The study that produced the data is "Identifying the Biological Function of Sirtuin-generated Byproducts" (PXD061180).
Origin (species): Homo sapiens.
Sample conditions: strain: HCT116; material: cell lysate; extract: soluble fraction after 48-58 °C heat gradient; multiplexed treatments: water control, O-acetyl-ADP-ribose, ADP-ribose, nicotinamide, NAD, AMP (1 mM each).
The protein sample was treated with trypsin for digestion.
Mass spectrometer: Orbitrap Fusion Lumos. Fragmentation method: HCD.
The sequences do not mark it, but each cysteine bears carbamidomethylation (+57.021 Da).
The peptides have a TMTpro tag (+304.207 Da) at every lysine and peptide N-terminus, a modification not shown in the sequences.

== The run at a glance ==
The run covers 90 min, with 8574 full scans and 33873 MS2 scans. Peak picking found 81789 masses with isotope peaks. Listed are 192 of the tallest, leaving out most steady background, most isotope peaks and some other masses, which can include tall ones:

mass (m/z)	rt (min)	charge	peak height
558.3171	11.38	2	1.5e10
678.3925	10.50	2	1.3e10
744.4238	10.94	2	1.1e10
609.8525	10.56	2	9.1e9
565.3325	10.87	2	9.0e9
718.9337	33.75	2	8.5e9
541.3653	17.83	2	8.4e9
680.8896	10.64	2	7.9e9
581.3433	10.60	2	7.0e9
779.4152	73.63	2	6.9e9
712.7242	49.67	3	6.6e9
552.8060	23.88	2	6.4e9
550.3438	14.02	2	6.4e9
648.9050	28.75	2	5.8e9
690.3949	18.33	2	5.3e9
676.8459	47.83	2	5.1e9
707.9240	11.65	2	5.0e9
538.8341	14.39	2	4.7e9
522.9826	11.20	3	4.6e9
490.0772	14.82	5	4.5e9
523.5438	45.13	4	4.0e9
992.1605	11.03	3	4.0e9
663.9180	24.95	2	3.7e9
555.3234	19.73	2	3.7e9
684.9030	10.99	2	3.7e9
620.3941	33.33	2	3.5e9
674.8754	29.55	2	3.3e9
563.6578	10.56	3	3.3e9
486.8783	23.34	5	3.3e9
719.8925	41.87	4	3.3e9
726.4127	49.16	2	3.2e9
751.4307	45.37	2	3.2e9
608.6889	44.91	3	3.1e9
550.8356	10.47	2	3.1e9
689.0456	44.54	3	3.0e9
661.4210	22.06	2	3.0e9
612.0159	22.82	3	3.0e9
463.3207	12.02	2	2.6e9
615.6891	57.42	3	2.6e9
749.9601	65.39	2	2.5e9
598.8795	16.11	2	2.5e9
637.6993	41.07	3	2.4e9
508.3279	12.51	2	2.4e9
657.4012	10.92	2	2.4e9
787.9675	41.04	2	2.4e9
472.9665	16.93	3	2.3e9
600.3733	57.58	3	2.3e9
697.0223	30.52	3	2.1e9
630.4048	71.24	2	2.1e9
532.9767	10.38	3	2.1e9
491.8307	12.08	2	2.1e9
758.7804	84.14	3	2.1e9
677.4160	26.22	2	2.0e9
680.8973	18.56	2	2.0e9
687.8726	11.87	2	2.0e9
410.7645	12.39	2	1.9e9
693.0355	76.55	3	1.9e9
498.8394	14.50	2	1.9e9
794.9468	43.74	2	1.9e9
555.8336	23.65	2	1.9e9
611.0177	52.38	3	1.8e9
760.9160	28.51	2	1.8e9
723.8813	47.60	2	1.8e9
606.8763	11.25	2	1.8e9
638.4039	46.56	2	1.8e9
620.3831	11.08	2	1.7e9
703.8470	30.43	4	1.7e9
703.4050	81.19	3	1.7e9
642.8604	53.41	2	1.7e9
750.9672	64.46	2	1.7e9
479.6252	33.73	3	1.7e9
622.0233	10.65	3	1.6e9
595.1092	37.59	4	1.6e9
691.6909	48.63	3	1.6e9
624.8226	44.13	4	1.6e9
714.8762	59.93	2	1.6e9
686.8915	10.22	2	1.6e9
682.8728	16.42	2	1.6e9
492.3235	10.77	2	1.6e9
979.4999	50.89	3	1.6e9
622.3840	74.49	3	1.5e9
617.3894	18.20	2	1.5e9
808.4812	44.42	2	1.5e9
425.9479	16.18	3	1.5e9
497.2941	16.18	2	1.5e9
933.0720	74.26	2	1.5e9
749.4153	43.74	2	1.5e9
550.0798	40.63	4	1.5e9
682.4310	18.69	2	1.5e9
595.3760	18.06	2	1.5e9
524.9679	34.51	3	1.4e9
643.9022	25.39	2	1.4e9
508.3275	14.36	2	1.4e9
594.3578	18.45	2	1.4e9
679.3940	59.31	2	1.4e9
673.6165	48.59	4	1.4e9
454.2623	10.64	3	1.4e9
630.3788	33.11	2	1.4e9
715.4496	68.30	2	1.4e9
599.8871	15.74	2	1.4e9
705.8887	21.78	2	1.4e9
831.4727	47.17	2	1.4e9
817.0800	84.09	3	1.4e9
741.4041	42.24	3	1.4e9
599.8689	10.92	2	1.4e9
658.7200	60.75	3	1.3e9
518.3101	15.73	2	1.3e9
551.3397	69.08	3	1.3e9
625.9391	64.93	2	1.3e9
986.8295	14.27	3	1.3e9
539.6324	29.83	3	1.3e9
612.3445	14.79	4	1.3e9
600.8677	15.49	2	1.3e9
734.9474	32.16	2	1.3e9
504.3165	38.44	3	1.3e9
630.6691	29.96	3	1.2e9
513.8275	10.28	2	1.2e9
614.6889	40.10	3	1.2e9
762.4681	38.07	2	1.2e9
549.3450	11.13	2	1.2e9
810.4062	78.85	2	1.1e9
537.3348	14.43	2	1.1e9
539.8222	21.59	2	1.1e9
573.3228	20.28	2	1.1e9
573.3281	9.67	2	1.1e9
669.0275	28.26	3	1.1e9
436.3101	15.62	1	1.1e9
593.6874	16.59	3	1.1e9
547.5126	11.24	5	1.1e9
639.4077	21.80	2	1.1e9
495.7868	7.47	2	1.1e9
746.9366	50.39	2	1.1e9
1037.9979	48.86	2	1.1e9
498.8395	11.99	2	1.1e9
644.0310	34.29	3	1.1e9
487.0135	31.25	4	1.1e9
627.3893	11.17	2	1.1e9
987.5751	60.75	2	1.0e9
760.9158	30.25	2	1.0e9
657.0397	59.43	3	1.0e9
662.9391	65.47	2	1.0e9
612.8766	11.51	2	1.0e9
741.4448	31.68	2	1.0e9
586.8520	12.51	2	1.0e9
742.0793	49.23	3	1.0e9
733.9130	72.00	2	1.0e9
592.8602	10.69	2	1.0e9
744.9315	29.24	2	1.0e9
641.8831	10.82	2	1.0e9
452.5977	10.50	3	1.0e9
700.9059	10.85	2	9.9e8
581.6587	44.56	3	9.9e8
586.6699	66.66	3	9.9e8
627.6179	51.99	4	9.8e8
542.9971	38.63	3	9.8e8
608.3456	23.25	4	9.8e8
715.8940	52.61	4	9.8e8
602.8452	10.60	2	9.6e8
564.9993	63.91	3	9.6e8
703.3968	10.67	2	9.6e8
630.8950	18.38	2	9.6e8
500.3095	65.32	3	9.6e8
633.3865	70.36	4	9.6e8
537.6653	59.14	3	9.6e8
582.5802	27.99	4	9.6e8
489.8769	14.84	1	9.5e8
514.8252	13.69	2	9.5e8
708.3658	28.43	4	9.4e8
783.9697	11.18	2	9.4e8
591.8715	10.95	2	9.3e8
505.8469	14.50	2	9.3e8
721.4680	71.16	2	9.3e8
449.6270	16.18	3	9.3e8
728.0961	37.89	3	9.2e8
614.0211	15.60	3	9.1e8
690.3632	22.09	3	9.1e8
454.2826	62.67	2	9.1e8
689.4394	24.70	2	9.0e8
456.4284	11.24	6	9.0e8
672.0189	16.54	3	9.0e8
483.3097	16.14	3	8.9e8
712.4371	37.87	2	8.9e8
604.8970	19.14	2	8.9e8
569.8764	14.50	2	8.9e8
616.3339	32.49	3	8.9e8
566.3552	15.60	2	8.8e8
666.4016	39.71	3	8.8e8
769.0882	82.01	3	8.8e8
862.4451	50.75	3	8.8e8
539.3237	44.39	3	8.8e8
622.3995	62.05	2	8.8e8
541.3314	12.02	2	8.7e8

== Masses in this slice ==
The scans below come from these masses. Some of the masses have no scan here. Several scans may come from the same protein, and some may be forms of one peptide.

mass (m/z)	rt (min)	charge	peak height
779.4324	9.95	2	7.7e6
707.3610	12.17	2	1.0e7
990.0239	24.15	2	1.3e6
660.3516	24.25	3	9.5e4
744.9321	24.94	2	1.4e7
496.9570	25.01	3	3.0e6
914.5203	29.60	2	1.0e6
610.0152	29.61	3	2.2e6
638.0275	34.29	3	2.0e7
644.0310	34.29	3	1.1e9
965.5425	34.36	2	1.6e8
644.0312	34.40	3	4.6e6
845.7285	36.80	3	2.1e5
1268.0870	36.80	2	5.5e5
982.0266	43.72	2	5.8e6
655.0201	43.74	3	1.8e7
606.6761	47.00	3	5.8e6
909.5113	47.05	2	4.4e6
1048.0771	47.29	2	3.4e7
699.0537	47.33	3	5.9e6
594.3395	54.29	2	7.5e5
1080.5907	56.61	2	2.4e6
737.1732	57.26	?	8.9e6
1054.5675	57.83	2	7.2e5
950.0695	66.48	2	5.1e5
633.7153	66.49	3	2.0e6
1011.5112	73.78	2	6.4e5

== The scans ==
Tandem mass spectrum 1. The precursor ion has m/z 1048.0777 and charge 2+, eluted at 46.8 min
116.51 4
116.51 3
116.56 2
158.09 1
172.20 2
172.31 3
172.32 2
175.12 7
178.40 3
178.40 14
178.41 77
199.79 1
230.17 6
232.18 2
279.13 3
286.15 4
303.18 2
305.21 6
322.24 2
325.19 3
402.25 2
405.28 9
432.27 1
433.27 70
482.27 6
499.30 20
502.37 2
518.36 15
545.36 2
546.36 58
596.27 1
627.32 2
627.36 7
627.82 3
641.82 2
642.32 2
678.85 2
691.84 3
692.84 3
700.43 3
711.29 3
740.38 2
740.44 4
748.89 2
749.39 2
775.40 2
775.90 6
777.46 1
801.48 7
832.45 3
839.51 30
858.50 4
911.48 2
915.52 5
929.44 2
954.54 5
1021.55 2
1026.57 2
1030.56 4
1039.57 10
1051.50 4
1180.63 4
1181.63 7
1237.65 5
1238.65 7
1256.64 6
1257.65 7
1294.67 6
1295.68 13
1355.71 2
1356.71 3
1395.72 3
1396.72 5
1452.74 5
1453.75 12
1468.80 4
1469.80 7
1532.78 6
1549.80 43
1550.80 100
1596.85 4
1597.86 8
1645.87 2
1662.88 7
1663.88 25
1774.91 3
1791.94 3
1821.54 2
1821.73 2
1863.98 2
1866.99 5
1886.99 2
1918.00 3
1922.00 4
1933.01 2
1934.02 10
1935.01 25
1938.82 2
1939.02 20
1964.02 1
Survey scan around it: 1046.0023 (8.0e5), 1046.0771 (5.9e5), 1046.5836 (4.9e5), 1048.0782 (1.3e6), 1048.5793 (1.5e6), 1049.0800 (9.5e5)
Fragment matches:
175.12 → y(1) +R
303.18 → y(2) +Q
402.25 → y(3) +V
499.30 → y(4) +P
627.36 → y(5) +Q
740.44 → y(6) +L
839.51 → y(7) +V
954.54 → y(8) +D
1180.63 → y(10) +PE
1237.65 → y(11) +G
1294.67 → y(12) +G
1395.72 → y(13) +T
1452.74 → y(14) +G
1549.80 → y(15) +P
775.40 → y(15)++
1662.88 → y(16) +L
433.27 → b(1) +Q
546.36 → b(2) +L
700.43 → b(4) +PG
801.48 → b(5) +T
858.50 → b(6) +G
915.52 → b(7) +G
1256.64 → b(10) +PED
1355.71 → b(11) +V
1468.80 → b(12) +L
1596.85 → b(13) +Q
158.09 → y(1)-NH3
286.15 → y(2)-NH3
482.27 → y(4)-NH3
1532.78 → y(15)-NH3
405.28 → a(1)
518.36 → a(2)
1039.57 → prec-NH3++
325.19 → QPV internal
305.21 → cleaved tag
1238.65 → y(11) M+1
1257.65 → b(10) M+1
1356.71 → b(11) M+1
Call: QLPGTGGPEDVLQPVQR (almost certain)

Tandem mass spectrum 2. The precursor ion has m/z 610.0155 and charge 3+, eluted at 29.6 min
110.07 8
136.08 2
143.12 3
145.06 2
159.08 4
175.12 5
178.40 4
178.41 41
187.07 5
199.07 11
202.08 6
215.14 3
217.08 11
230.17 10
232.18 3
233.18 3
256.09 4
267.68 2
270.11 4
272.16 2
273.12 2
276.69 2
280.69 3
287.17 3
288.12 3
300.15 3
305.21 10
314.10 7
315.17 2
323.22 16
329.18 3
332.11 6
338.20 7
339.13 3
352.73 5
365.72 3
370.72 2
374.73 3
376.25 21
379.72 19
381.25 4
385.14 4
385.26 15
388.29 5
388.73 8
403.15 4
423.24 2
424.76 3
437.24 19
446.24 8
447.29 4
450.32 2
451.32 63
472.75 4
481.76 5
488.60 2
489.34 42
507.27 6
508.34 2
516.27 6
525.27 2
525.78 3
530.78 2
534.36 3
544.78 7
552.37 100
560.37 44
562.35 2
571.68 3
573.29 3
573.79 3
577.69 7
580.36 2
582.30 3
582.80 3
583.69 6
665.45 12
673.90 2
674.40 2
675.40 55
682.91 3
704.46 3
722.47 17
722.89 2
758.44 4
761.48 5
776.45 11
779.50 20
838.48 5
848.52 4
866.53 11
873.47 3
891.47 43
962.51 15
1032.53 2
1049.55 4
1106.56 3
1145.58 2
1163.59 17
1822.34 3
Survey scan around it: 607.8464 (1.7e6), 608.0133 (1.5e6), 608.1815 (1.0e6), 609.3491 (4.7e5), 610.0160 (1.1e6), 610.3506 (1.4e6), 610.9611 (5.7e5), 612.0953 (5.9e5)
Fragment matches:
451.32 → y(1) +K
552.37 → y(2) +T
276.69 → y(2)++
665.45 → y(3) +L
722.47 → y(4) +G
779.50 → y(5) +G
866.53 → y(6) +S
376.25 → b(1) +A
489.34 → b(2) +L
560.37 → b(3) +A
675.40 → b(4) +D
776.45 → b(5) +T
891.47 → b(6) +D
962.51 → b(7) +A
1049.55 → b(8) +S
1106.56 → b(9) +G
1163.59 → b(10) +G
534.36 → y(2)-H2O
267.68 → y(2)-H2O++
704.46 → y(4)-H2O
352.73 → y(4)-H2O++
761.48 → y(5)-H2O
381.25 → y(5)-H2O++
848.52 → y(6)-H2O
424.76 → y(6)-H2O++
758.44 → b(5)-H2O
873.47 → b(6)-H2O
1145.58 → b(10)-H2O
145.06 → SG internal
159.08 → AS internal
187.07 → AD internal
199.07 → DT-H2O internal
202.08 → SGG internal
215.14 → LT internal
217.08 → DT internal
270.11 → ADT-H2O internal
272.16 → GLT internal
273.12 → ASGG internal
288.12 → ADT internal
300.15 → LAD internal
314.10 → DTD-H2O internal
315.17 → SGGL internal
329.18 → GGLT internal
332.11 → DTD internal
403.15 → ADTD internal
305.21 → cleaved tag
Call: ALADTDASGGLTK (almost certain)

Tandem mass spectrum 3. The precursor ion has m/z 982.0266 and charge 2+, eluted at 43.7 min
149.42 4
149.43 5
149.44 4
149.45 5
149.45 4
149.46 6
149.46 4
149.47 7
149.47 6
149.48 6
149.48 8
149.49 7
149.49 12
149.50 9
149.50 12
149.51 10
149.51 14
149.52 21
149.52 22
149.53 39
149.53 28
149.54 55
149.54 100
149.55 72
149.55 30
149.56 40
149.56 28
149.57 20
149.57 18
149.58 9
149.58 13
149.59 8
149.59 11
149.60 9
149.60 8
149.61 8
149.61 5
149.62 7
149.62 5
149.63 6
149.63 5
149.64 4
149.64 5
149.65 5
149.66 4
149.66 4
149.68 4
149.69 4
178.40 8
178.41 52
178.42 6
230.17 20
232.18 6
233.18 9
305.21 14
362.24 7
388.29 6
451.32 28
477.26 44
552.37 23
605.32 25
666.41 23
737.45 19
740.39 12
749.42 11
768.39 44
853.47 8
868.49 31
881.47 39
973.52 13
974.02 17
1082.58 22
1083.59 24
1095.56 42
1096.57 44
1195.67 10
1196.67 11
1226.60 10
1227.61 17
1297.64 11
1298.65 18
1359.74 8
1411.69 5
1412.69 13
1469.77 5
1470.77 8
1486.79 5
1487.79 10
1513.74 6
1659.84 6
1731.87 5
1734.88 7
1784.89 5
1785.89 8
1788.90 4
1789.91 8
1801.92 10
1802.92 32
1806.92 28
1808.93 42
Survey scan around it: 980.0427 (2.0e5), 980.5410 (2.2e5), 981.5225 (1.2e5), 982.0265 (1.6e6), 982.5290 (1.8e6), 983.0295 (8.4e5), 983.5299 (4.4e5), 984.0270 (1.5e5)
Fragment matches:
451.32 → y(1) +K
552.37 → y(2) +T
666.41 → y(3) +N
737.45 → y(4) +A
868.49 → y(5) +M
1082.58 → y(7) +VD
1195.67 → y(8) +I
1486.79 → y(10) +QY
362.24 → b(1) +G
477.26 → b(2) +D
605.32 → b(3) +Q
768.39 → b(4) +Y
881.47 → b(5) +I
1095.56 → b(7) +VD
1226.60 → b(8) +M
1297.64 → b(9) +A
1411.69 → b(10) +N
1469.77 → y(10)-NH3
740.39 → a(4)
853.47 → a(5)
973.52 → prec-NH3++
305.21 → cleaved tag
974.02 → prec-NH3++ M+1
1083.59 → y(7) M+1
1096.57 → b(7) M+1
1196.67 → y(8) M+1
1470.77 → y(10)-NH3 M+1
Call: GDQYIVDMANTK (almost certain)

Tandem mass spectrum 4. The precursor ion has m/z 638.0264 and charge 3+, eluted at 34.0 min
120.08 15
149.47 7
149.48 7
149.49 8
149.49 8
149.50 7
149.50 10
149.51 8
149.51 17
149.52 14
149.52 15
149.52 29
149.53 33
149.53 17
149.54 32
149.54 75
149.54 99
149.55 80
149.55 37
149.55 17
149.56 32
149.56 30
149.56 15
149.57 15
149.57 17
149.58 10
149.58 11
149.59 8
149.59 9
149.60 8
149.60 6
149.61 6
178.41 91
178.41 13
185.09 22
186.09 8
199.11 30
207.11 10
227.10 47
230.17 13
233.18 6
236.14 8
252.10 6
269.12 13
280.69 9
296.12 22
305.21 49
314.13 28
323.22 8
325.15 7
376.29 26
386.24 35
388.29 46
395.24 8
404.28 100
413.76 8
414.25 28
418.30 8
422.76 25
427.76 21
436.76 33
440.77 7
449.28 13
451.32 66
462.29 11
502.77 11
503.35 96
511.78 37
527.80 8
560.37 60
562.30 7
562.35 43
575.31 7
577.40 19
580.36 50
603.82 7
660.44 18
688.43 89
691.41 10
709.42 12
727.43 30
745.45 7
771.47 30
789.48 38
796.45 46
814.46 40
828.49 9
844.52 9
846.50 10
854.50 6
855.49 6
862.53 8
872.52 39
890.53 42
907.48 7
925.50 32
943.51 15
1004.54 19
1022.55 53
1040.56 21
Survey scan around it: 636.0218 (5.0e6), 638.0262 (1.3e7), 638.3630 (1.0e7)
Fragment matches: nothing assigned
Call: not identified

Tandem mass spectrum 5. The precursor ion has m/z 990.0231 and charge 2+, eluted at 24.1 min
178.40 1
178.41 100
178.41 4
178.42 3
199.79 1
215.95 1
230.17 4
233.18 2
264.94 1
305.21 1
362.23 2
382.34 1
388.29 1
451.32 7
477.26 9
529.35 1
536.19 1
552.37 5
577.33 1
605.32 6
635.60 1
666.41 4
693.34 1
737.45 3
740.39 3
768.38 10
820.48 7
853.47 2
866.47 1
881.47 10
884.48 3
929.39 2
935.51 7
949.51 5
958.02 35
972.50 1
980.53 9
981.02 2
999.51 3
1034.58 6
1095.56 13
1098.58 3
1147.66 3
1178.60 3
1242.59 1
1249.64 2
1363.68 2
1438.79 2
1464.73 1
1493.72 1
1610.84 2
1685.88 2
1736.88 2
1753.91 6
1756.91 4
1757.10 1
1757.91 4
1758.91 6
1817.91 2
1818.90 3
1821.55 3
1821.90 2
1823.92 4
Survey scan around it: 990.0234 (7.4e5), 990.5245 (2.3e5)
Against scan 3, the neutral mass is about 15.99 Da heavier. Recurring here: scan 3's b(3), b(4), b(5), b(7), y(1), y(2), y(3) and y(4). Moved by the same mass: scan 3's b(8) to 1242.59, y(5) to 884.48, y(7) to 1098.58.
Fragment matches:
451.32 → y(1) +K
552.37 → y(2) +T
666.41 → y(3) +N
737.45 → y(4) +A
884.48 → y(5) +M(ox)
999.51 → y(6) +D
1098.58 → y(7) +V
362.23 → b(1) +G
477.26 → b(2) +D
605.32 → b(3) +Q
768.38 → b(4) +Y
881.47 → b(5) +I
980.53 → b(6) +V
1095.56 → b(7) +D
1242.59 → b(8) +M(ox)
820.48 → y(5)-CH4SO
866.47 → y(5)-H2O
935.51 → y(6)-CH4SO
1034.58 → y(7)-CH4SO
1147.66 → y(8)-CH4SO
1438.79 → y(10)-CH4SO
1178.60 → b(8)-CH4SO
1249.64 → b(9)-CH4SO
1363.68 → b(10)-CH4SO
1464.73 → b(11)-CH4SO
577.33 → a(3)
740.39 → a(4)
853.47 → a(5)
958.02 → prec-CH4SO++
981.02 → prec-H2O++
305.21 → cleaved tag
Call: GDQYIVDM(ox)ANTK (almost certain)

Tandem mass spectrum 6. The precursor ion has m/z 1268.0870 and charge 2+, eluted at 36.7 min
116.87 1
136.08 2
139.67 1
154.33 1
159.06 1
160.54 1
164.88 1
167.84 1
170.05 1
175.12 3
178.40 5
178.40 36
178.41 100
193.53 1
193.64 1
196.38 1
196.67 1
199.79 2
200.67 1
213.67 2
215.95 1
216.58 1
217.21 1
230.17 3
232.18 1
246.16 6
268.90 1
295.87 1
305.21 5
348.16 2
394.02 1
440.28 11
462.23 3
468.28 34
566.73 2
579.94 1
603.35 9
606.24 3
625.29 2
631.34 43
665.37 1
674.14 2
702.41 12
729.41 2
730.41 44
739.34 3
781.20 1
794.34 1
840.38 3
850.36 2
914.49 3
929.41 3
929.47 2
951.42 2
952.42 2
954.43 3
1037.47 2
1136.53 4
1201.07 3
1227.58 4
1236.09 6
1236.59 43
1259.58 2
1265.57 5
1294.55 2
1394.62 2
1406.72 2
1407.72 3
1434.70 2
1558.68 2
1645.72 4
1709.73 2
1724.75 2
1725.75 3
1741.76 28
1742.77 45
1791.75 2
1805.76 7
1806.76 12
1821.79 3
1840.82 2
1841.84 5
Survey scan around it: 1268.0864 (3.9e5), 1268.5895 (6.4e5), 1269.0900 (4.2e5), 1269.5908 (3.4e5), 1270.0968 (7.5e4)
Fragment matches:
175.12 → y(1) +R
246.16 → y(2) +A
462.23 → y(4) +SE
625.29 → y(5) +Y
739.34 → y(6) +N
840.38 → y(7) +T
954.43 → y(8) +N
1805.76 → y(15)
468.28 → b(1) +Y
631.34 → b(2) +Y
730.41 → b(3) +V
914.49 → b(5) +PS
1434.70 → b(9)
1037.47 → y(9)-CH4SO
1136.53 → y(10)-CH4SO
1265.57 → y(11)-CH4SO
1394.62 → y(12)-CH4SO
1741.76 → y(15)-CH4SO
1840.82 → y(16)-CH4SO
440.28 → a(1)
603.35 → a(2)
702.41 → a(3)
1406.72 → a(9)
1236.09 → prec-CH4SO++
1259.58 → prec-NH3++
348.16 → PSY internal
606.24 → PSYEE internal
136.08 → imm(Y)
305.21 → cleaved tag
1407.72 → a(9) M+1
1742.77 → y(15)-CH4SO M+1
1806.76 → y(15) M+1
Call: YYVPSYEEVM(ox)NTNYSEAR (almost certain)

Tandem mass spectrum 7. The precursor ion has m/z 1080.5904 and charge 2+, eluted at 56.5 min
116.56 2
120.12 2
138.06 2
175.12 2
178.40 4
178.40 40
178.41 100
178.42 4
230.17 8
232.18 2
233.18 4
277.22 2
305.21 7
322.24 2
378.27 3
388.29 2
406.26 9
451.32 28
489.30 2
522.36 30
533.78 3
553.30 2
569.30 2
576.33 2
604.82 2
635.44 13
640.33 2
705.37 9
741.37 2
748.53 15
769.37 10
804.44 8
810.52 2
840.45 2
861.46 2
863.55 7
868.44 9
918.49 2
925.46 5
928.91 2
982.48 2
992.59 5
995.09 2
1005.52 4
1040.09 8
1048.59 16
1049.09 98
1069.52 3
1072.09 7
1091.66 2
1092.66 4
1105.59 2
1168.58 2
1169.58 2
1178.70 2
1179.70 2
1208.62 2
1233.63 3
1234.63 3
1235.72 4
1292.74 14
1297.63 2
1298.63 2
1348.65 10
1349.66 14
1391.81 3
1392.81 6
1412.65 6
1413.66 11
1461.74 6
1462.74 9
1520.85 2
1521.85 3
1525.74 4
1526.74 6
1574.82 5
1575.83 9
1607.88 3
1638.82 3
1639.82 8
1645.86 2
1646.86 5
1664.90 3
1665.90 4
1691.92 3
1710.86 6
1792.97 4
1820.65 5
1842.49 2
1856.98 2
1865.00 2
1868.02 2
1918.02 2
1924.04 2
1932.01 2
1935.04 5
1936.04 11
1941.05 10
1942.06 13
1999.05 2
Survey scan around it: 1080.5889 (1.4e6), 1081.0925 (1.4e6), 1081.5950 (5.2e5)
Fragment matches:
451.32 → y(1) +K
522.36 → y(2) +A
635.44 → y(3) +I
748.53 → y(4) +L
863.55 → y(5) +D
992.59 → y(6) +E
1091.66 → y(7) +V
1178.70 → y(8) +S
1235.72 → y(9) +G
1292.74 → y(10) +G
1391.81 → y(11) +V
1520.85 → y(12) +E
1607.88 → y(13) +S
804.44 → y(13)++
406.26 → b(1) +T
553.30 → b(2) +M(ox)
640.33 → b(3) +S
769.37 → b(4) +E
868.44 → b(5) +V
925.46 → b(6) +G
982.48 → b(7) +G
1069.52 → b(8) +S
1168.58 → b(9) +V
1297.63 → b(10) +E
1412.65 → b(11) +D
1525.74 → b(12) +L
1638.82 → b(13) +I
489.30 → b(2)-CH4SO
576.33 → b(3)-CH4SO
705.37 → b(4)-CH4SO
861.46 → b(6)-CH4SO
918.49 → b(7)-CH4SO
1005.52 → b(8)-CH4SO
1233.63 → b(10)-CH4SO
1348.65 → b(11)-CH4SO
1461.74 → b(12)-CH4SO
1574.82 → b(13)-CH4SO
1645.86 → b(14)-CH4SO
378.27 → a(1)
741.37 → a(4)
840.45 → a(5)
1048.59 → prec-CH4SO++
1072.09 → prec-NH3++
305.21 → cleaved tag
1169.58 → b(9) M+1
1179.70 → y(8) M+1
1234.63 → b(10)-CH4SO M+1
1298.63 → b(10) M+1
1349.66 → b(11)-CH4SO M+1
1413.66 → b(11) M+1
1462.74 → b(12)-CH4SO M+1
1526.74 → b(12) M+1
1575.83 → b(13)-CH4SO M+1
Call: TM(ox)SEVGGSVEDLIAK (almost certain)

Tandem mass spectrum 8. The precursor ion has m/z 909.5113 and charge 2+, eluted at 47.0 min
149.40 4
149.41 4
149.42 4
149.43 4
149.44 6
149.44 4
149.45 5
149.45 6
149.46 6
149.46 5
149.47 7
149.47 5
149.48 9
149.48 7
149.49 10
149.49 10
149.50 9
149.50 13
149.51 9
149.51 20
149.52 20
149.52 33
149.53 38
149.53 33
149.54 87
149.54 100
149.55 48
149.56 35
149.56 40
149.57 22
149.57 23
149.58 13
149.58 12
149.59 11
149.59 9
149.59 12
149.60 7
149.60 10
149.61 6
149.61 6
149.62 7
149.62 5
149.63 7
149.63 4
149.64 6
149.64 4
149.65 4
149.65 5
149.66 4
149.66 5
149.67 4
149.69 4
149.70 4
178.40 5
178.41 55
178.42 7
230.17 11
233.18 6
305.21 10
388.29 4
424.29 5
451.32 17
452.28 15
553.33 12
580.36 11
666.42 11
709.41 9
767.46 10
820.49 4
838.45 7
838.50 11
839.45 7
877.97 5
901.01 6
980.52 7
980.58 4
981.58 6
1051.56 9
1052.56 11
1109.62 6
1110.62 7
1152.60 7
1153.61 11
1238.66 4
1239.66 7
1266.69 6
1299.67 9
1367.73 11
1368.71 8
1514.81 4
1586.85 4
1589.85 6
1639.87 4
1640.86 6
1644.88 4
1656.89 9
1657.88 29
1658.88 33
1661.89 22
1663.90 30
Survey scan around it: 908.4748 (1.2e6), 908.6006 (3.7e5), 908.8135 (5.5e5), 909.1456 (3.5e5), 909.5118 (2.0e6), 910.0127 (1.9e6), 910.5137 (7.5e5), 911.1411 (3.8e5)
Fragment matches:
451.32 → y(1) +K
580.36 → y(2) +E
709.41 → y(3) +E
838.45 → y(4) +E
980.52 → y(6) +AA
1051.56 → y(7) +A
1152.60 → y(8) +T
452.28 → b(1) +F
553.33 → b(2) +T
666.42 → b(3) +L
767.46 → b(4) +T
838.50 → b(5) +A
980.58 → b(7) +AA
1109.62 → b(8) +E
1238.66 → b(9) +E
820.49 → b(5)-H2O
424.29 → a(1)
305.21 → cleaved tag
839.45 → y(4) M+1
1052.56 → y(7) M+1
1110.62 → b(8) M+1
Call: FTLTAAAEEEK (highly likely)

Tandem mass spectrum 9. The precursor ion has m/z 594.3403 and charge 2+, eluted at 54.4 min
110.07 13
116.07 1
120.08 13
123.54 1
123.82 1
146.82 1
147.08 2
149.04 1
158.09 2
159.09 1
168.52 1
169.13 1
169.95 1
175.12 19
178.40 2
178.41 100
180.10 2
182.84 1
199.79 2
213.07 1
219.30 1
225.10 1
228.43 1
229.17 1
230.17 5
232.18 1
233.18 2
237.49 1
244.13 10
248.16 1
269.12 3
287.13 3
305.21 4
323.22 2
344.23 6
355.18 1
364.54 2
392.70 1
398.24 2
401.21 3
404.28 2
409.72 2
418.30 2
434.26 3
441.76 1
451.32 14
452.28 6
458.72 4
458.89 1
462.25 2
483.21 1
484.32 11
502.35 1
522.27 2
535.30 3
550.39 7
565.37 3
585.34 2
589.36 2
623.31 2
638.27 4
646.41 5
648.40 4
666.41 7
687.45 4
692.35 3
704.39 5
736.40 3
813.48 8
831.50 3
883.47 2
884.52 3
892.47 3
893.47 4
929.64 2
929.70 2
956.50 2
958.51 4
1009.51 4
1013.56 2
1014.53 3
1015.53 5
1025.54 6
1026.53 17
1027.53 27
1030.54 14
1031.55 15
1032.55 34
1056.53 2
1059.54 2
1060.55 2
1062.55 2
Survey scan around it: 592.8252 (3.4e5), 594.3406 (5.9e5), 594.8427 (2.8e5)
Fragment matches:
175.12 → y(1) +R
522.27 → y(4) +FAE
623.31 → y(5) +T
736.40 → y(6) +L
452.28 → b(1) +F
565.37 → b(2) +L
666.41 → b(3) +T
813.48 → b(4) +F
884.52 → b(5) +A
1013.56 → b(6) +E
158.09 → y(1)-NH3
287.13 → y(2)-NH3
648.40 → b(3)-H2O
585.34 → prec-H2O++
120.08 → imm(F)
305.21 → cleaved tag
Call: FLTFAER (almost certain)

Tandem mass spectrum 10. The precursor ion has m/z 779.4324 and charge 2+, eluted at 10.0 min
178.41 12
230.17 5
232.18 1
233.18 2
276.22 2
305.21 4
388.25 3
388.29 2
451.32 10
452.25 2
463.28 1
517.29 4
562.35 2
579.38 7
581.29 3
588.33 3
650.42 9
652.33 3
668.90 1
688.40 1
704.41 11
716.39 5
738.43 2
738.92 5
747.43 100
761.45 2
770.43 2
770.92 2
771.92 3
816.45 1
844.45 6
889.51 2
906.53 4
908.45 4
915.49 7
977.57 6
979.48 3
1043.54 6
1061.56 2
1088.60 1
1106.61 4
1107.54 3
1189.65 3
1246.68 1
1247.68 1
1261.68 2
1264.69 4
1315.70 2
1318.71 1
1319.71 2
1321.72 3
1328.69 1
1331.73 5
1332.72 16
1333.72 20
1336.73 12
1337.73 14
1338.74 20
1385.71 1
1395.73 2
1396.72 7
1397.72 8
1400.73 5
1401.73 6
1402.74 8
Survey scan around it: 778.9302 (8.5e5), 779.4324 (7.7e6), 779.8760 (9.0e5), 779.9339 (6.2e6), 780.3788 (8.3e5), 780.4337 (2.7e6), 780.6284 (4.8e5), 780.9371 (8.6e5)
Fragment matches:
451.32 → y(1) +K
579.38 → y(2) +Q
650.42 → y(3) +A
906.53 → y(5) +QQ
977.57 → y(6) +A
1106.61 → y(7) +E
452.25 → b(1) +M(ox)
581.29 → b(2) +E
652.33 → b(3) +A
908.45 → b(5) +QQ
979.48 → b(6) +A
1107.54 → b(7) +Q
562.35 → y(2)-NH3
761.45 → y(4)-NH3
889.51 → y(5)-NH3
1088.60 → y(7)-H2O
517.29 → b(2)-CH4SO
588.33 → b(3)-CH4SO
716.39 → b(4)-CH4SO
844.45 → b(5)-CH4SO
915.49 → b(6)-CH4SO
1043.54 → b(7)-CH4SO
747.43 → prec-CH4SO++
770.43 → prec-H2O++
770.92 → prec-NH3++
305.21 → cleaved tag
Call: M(ox)EAQQAQK (almost certain)

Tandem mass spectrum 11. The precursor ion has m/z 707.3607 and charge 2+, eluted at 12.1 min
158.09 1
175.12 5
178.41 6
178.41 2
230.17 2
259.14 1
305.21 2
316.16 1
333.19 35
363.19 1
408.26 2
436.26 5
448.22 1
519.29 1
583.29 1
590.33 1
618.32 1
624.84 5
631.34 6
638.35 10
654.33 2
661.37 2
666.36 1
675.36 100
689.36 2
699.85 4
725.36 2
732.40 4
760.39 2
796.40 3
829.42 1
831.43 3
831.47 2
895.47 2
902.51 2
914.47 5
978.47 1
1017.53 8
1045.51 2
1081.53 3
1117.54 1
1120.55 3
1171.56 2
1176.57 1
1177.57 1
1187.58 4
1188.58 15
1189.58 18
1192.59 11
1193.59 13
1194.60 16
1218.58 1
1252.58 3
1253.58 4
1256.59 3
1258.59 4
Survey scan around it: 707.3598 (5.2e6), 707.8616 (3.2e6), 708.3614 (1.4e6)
Fragment matches:
175.12 → y(1) +R
333.19 → y(3) +GT
448.22 → y(4) +D
618.32 → y(6) +VA
689.36 → y(7) +A
760.39 → y(8) +A
831.43 → y(9) +A
978.47 → y(10) +M(ox)
436.26 → b(1) +M
583.29 → b(2) +M(ox)
725.36 → b(4) +AA
796.40 → b(5) +A
895.47 → b(6) +V
1081.53 → b(8) +AD
158.09 → y(1)-NH3
259.14 → y(2)-NH3
316.16 → y(3)-NH3
914.47 → y(10)-CH4SO
519.29 → b(2)-CH4SO
590.33 → b(3)-CH4SO
661.37 → b(4)-CH4SO
732.40 → b(5)-CH4SO
831.47 → b(6)-CH4SO
902.51 → b(7)-CH4SO
1017.53 → b(8)-CH4SO
1120.55 → b(9)-H2O
408.26 → a(1)
675.36 → prec-CH4SO++
305.21 → cleaved tag
Call: MM(ox)AAAVADGTR (almost certain)

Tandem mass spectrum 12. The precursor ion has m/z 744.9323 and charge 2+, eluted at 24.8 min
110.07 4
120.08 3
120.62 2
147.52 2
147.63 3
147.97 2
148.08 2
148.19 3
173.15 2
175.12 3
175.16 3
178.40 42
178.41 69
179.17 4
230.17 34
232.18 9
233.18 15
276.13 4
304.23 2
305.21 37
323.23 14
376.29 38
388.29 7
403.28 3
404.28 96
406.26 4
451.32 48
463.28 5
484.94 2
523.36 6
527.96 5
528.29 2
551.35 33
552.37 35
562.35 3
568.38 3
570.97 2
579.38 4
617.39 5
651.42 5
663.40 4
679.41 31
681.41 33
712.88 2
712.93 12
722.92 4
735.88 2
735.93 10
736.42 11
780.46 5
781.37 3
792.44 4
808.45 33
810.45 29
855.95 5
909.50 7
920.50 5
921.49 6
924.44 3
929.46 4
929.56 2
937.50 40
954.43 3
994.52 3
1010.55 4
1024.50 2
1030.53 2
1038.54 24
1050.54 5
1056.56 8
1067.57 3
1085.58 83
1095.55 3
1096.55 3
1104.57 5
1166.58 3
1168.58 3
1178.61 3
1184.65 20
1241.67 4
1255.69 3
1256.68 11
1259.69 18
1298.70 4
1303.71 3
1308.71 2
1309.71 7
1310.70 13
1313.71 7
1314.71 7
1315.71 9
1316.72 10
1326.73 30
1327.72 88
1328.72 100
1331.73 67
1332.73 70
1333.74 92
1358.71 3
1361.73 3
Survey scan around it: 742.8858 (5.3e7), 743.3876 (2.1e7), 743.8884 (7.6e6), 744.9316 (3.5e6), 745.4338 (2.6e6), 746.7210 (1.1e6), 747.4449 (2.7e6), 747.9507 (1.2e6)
Fragment matches:
451.32 → y(1) +K
552.37 → y(2) +T
681.41 → y(3) +E
810.45 → y(4) +E
1085.58 → y(6) +FQ
404.28 → b(1) +V
551.35 → b(2) +F
679.41 → b(3) +Q
808.45 → b(4) +E
937.50 → b(5) +E
1038.54 → b(6) +T
663.40 → y(3)-H2O
792.44 → y(4)-H2O
920.50 → y(5)-H2O
921.49 → y(5)-NH3
1067.57 → y(6)-H2O
376.29 → a(1)
523.36 → a(2)
651.42 → a(3)
780.46 → a(4)
909.50 → a(5)
1010.55 → a(6)
735.93 → prec-H2O++
736.42 → prec-NH3++
120.08 → imm(F)
305.21 → cleaved tag
Call: VFQEETK (almost certain)

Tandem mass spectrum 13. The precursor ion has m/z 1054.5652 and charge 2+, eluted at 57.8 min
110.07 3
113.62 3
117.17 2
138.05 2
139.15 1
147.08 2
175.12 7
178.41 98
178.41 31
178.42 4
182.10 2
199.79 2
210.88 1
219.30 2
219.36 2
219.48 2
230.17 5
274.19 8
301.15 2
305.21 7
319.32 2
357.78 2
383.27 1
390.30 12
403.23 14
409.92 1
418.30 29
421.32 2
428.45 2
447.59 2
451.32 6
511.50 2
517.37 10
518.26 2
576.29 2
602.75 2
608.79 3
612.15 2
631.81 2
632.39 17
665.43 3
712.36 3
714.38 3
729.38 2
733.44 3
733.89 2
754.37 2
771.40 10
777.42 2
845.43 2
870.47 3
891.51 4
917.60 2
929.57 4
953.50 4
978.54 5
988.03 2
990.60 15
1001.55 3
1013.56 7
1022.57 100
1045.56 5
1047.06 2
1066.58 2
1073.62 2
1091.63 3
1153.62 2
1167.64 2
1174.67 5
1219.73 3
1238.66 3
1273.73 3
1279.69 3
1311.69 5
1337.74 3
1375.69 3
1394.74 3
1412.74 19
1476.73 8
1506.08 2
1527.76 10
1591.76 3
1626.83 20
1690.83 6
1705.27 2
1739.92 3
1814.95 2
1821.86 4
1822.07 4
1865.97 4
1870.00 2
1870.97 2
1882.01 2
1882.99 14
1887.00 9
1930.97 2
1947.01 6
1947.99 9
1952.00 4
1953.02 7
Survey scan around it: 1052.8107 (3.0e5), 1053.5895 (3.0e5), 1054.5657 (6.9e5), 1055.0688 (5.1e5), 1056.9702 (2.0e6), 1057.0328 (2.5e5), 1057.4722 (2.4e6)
Fragment matches:
175.12 → y(1) +R
274.19 → y(2) +V
403.23 → y(3) +E
518.26 → y(4) +D
714.38 → y(6) +PV
771.40 → y(7) +G
870.47 → y(8) +V
1375.69 → y(13)
1476.73 → y(14) +T
1591.76 → y(15) +D
1690.83 → y(16) +V
418.30 → b(1) +I
517.37 → b(2) +V
632.39 → b(3) +D
733.44 → b(4) +T
891.51 → b(6) +GT
978.54 → b(7) +S
1091.63 → b(8) +L
1238.66 → b(9) +M(ox)
1337.74 → b(10) +V
754.37 → y(7)-NH3
953.50 → y(9)-CH4SO
1066.58 → y(10)-CH4SO
1153.62 → y(11)-CH4SO
1311.69 → y(13)-CH4SO
1412.74 → y(14)-CH4SO
1527.76 → y(15)-CH4SO
1626.83 → y(16)-CH4SO
1073.62 → b(8)-H2O
1174.67 → b(9)-CH4SO
1273.73 → b(10)-CH4SO
390.30 → a(1)
1022.57 → prec-CH4SO++
1045.56 → prec-H2O++
305.21 → cleaved tag
Call: IVDTGTSLM(ox)VGPVDEVR (almost certain)

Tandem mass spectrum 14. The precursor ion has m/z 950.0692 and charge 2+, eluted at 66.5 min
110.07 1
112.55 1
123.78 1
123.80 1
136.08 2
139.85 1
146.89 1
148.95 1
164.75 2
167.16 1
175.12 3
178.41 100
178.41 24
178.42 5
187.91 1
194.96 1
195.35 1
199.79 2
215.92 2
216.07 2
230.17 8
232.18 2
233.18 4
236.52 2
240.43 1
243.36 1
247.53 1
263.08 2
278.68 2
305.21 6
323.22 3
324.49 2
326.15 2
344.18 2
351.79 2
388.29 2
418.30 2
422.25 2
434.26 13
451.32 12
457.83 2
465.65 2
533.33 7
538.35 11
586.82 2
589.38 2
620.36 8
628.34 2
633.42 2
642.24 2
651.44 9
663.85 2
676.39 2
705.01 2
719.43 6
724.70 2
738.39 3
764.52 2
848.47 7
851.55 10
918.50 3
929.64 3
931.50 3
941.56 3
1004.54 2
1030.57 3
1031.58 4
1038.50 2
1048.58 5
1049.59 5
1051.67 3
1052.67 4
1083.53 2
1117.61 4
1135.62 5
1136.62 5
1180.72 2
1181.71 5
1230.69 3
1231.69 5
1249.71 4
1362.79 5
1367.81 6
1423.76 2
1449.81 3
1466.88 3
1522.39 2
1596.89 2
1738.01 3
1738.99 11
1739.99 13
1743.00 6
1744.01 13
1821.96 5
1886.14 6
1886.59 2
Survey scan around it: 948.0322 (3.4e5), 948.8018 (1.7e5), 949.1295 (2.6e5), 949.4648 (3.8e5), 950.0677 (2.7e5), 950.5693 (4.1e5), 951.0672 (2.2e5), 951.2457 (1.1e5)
Fragment matches:
451.32 → y(1) +K
538.35 → y(2) +S
651.44 → y(3) +L
764.52 → y(4) +I
851.55 → y(5) +S
1051.67 → y(7) +TV
1180.72 → y(8) +E
434.26 → b(1) +E
533.33 → b(2) +V
620.36 → b(3) +S
719.43 → b(4) +V
848.47 → b(5) +E
1048.58 → b(7) +TV
1135.62 → b(8) +S
633.42 → y(3)-H2O
931.50 → b(6)-H2O
1030.57 → b(7)-H2O
1117.61 → b(8)-H2O
1230.69 → b(9)-H2O
941.56 → prec-NH3++
305.21 → cleaved tag
1049.59 → b(7) M+1
1052.67 → y(7) M+1
1136.62 → b(8) M+1
Call: EVSVETVSILSK (almost certain)

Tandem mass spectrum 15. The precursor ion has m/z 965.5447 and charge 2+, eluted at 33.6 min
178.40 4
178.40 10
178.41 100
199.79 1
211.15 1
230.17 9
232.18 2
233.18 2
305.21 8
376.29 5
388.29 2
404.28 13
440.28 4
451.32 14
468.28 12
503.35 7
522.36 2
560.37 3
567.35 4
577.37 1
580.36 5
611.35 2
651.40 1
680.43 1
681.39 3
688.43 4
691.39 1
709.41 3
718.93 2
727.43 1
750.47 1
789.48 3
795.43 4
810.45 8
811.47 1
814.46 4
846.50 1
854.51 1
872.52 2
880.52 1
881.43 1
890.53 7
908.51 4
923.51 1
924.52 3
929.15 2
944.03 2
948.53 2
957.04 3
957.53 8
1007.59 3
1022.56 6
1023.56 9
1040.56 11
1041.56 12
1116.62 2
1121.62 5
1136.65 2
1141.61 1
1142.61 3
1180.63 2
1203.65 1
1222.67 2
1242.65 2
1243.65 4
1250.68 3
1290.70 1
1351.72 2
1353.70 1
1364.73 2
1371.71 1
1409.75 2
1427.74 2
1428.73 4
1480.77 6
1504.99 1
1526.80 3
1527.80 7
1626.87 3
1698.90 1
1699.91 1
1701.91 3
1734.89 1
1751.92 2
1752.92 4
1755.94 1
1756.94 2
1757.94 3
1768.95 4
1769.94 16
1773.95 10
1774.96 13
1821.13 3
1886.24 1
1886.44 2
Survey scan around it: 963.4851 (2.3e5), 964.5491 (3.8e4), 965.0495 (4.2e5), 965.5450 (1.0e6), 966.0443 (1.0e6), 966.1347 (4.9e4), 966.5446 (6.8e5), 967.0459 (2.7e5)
Fragment matches:
451.32 → y(1) +K
580.36 → y(2) +E
727.43 → y(3) +F
814.46 → y(4) +S
1040.56 → y(6) +PE
1141.61 → y(7) +T
1242.65 → y(8) +T
1427.74 → y(10) +GQ
1526.80 → y(11) +V
404.28 → b(1) +V
503.35 → b(2) +V
560.37 → b(3) +G
688.43 → b(4) +Q
789.48 → b(5) +T
890.53 → b(6) +T
1116.62 → b(8) +PE
1203.65 → b(9) +S
872.52 → b(6)-H2O
376.29 → a(1)
957.04 → prec-NH3++
305.21 → cleaved tag
1041.56 → y(6) M+1
Call: VVGQTTPESFEK (almost certain)

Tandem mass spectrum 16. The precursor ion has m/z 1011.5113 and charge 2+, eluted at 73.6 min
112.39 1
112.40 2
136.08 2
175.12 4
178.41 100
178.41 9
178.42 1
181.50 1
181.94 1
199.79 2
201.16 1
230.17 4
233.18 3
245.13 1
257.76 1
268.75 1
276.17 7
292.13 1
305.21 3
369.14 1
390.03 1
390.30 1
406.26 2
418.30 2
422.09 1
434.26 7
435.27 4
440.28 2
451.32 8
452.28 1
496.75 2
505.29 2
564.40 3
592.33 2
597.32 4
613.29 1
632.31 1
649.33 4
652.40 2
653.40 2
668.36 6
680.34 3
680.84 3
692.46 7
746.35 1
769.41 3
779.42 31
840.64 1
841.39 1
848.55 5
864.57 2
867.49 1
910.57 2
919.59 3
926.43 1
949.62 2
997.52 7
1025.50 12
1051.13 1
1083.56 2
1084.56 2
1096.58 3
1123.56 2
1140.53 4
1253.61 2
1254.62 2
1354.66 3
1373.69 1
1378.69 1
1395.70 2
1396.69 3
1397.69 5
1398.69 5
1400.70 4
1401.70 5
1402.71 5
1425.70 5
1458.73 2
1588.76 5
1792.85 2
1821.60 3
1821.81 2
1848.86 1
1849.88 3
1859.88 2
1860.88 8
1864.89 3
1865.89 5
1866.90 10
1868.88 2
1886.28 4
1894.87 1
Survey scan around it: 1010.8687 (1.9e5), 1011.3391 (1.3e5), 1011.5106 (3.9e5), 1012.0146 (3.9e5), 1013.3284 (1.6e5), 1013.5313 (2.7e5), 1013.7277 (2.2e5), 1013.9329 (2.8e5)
Fragment matches:
175.12 → y(1) +R
276.17 → y(2) +T
649.33 → y(5) +PFE
926.43 → y(7) +YN
1025.50 → y(8) +V
1140.53 → y(9) +D
1253.61 → y(10) +L
1354.66 → y(11) +T
1425.70 → y(12) +A
1588.76 → y(13) +Y
434.26 → b(1) +Q(deam)
597.32 → b(2) +Y
668.36 → b(3) +A
769.41 → b(4) +T
997.52 → b(6) +LD
1096.58 → b(7) +V
1373.69 → b(9) +YN
632.31 → y(5)-NH3
746.35 → y(6)-NH3
406.26 → a(1)
136.08 → imm(Y)
305.21 → cleaved tag
1254.62 → y(10) M+1
Call: Q(deam)YATLDVYNPFETR (almost certain)

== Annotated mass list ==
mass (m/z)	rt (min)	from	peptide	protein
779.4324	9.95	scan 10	M(ox)EAQQAQK	AKAP12
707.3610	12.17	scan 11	MM(ox)AAAVADGTR	AKAP12
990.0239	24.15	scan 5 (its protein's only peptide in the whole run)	GDQYIVDM(ox)ANTK	WDR70 (rests on one peptide)
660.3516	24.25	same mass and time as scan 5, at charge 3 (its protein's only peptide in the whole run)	GDQYIVDM(ox)ANTK	WDR70 (rests on one peptide)
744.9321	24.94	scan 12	VFQEETK	AKAP12
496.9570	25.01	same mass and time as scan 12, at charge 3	VFQEETK	AKAP12
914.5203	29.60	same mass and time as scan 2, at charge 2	ALADTDASGGLTK	AKAP12
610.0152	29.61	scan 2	ALADTDASGGLTK	AKAP12
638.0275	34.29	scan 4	unknown	-
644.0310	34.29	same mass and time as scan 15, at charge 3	VVGQTTPESFEK	AKAP12
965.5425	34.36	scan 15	VVGQTTPESFEK	AKAP12
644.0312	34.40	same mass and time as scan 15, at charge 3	VVGQTTPESFEK	AKAP12
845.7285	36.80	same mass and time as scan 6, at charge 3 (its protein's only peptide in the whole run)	YYVPSYEEVM(ox)NTNYSEAR	TMEM51 (rests on one peptide)
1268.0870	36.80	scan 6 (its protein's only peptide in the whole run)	YYVPSYEEVM(ox)NTNYSEAR	TMEM51 (rests on one peptide)
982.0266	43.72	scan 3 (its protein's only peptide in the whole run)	GDQYIVDMANTK	WDR70 (rests on one peptide)
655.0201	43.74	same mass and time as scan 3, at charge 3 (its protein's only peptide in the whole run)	GDQYIVDMANTK	WDR70 (rests on one peptide)
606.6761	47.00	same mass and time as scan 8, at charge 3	FTLTAAAEEEK	AKAP12
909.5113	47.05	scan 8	FTLTAAAEEEK	AKAP12
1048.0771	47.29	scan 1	QLPGTGGPEDVLQPVQR	AKAP12
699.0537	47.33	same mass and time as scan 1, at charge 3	QLPGTGGPEDVLQPVQR	AKAP12
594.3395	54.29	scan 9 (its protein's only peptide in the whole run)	FLTFAER	UTP20 (rests on one peptide)
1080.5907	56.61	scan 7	TM(ox)SEVGGSVEDLIAK	CTSD
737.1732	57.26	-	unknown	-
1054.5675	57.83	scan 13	IVDTGTSLM(ox)VGPVDEVR	CTSD
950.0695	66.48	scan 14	EVSVETVSILSK	AKAP12
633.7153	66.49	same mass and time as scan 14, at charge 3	EVSVETVSILSK	AKAP12
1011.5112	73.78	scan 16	Q(deam)YATLDVYNPFETR	SCAMP3

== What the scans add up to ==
- Scans 1, 2, 8, 10, 11, 12, 14 and 15: 8 peptides of A-kinase anchor protein 12 (AKAP12, Q02952). These scans cover residues 860-867, 891-901, 1055-1071, 1111-1122, 1228-1234, 1249-1260, 1419-1429 and 1713-1725 of its 1782 residues.
- Scans 7 and 13: 2 peptides of Cathepsin D (CTSD, P07339). These scans cover residues 35-49 and 293-309 of its 412 residues.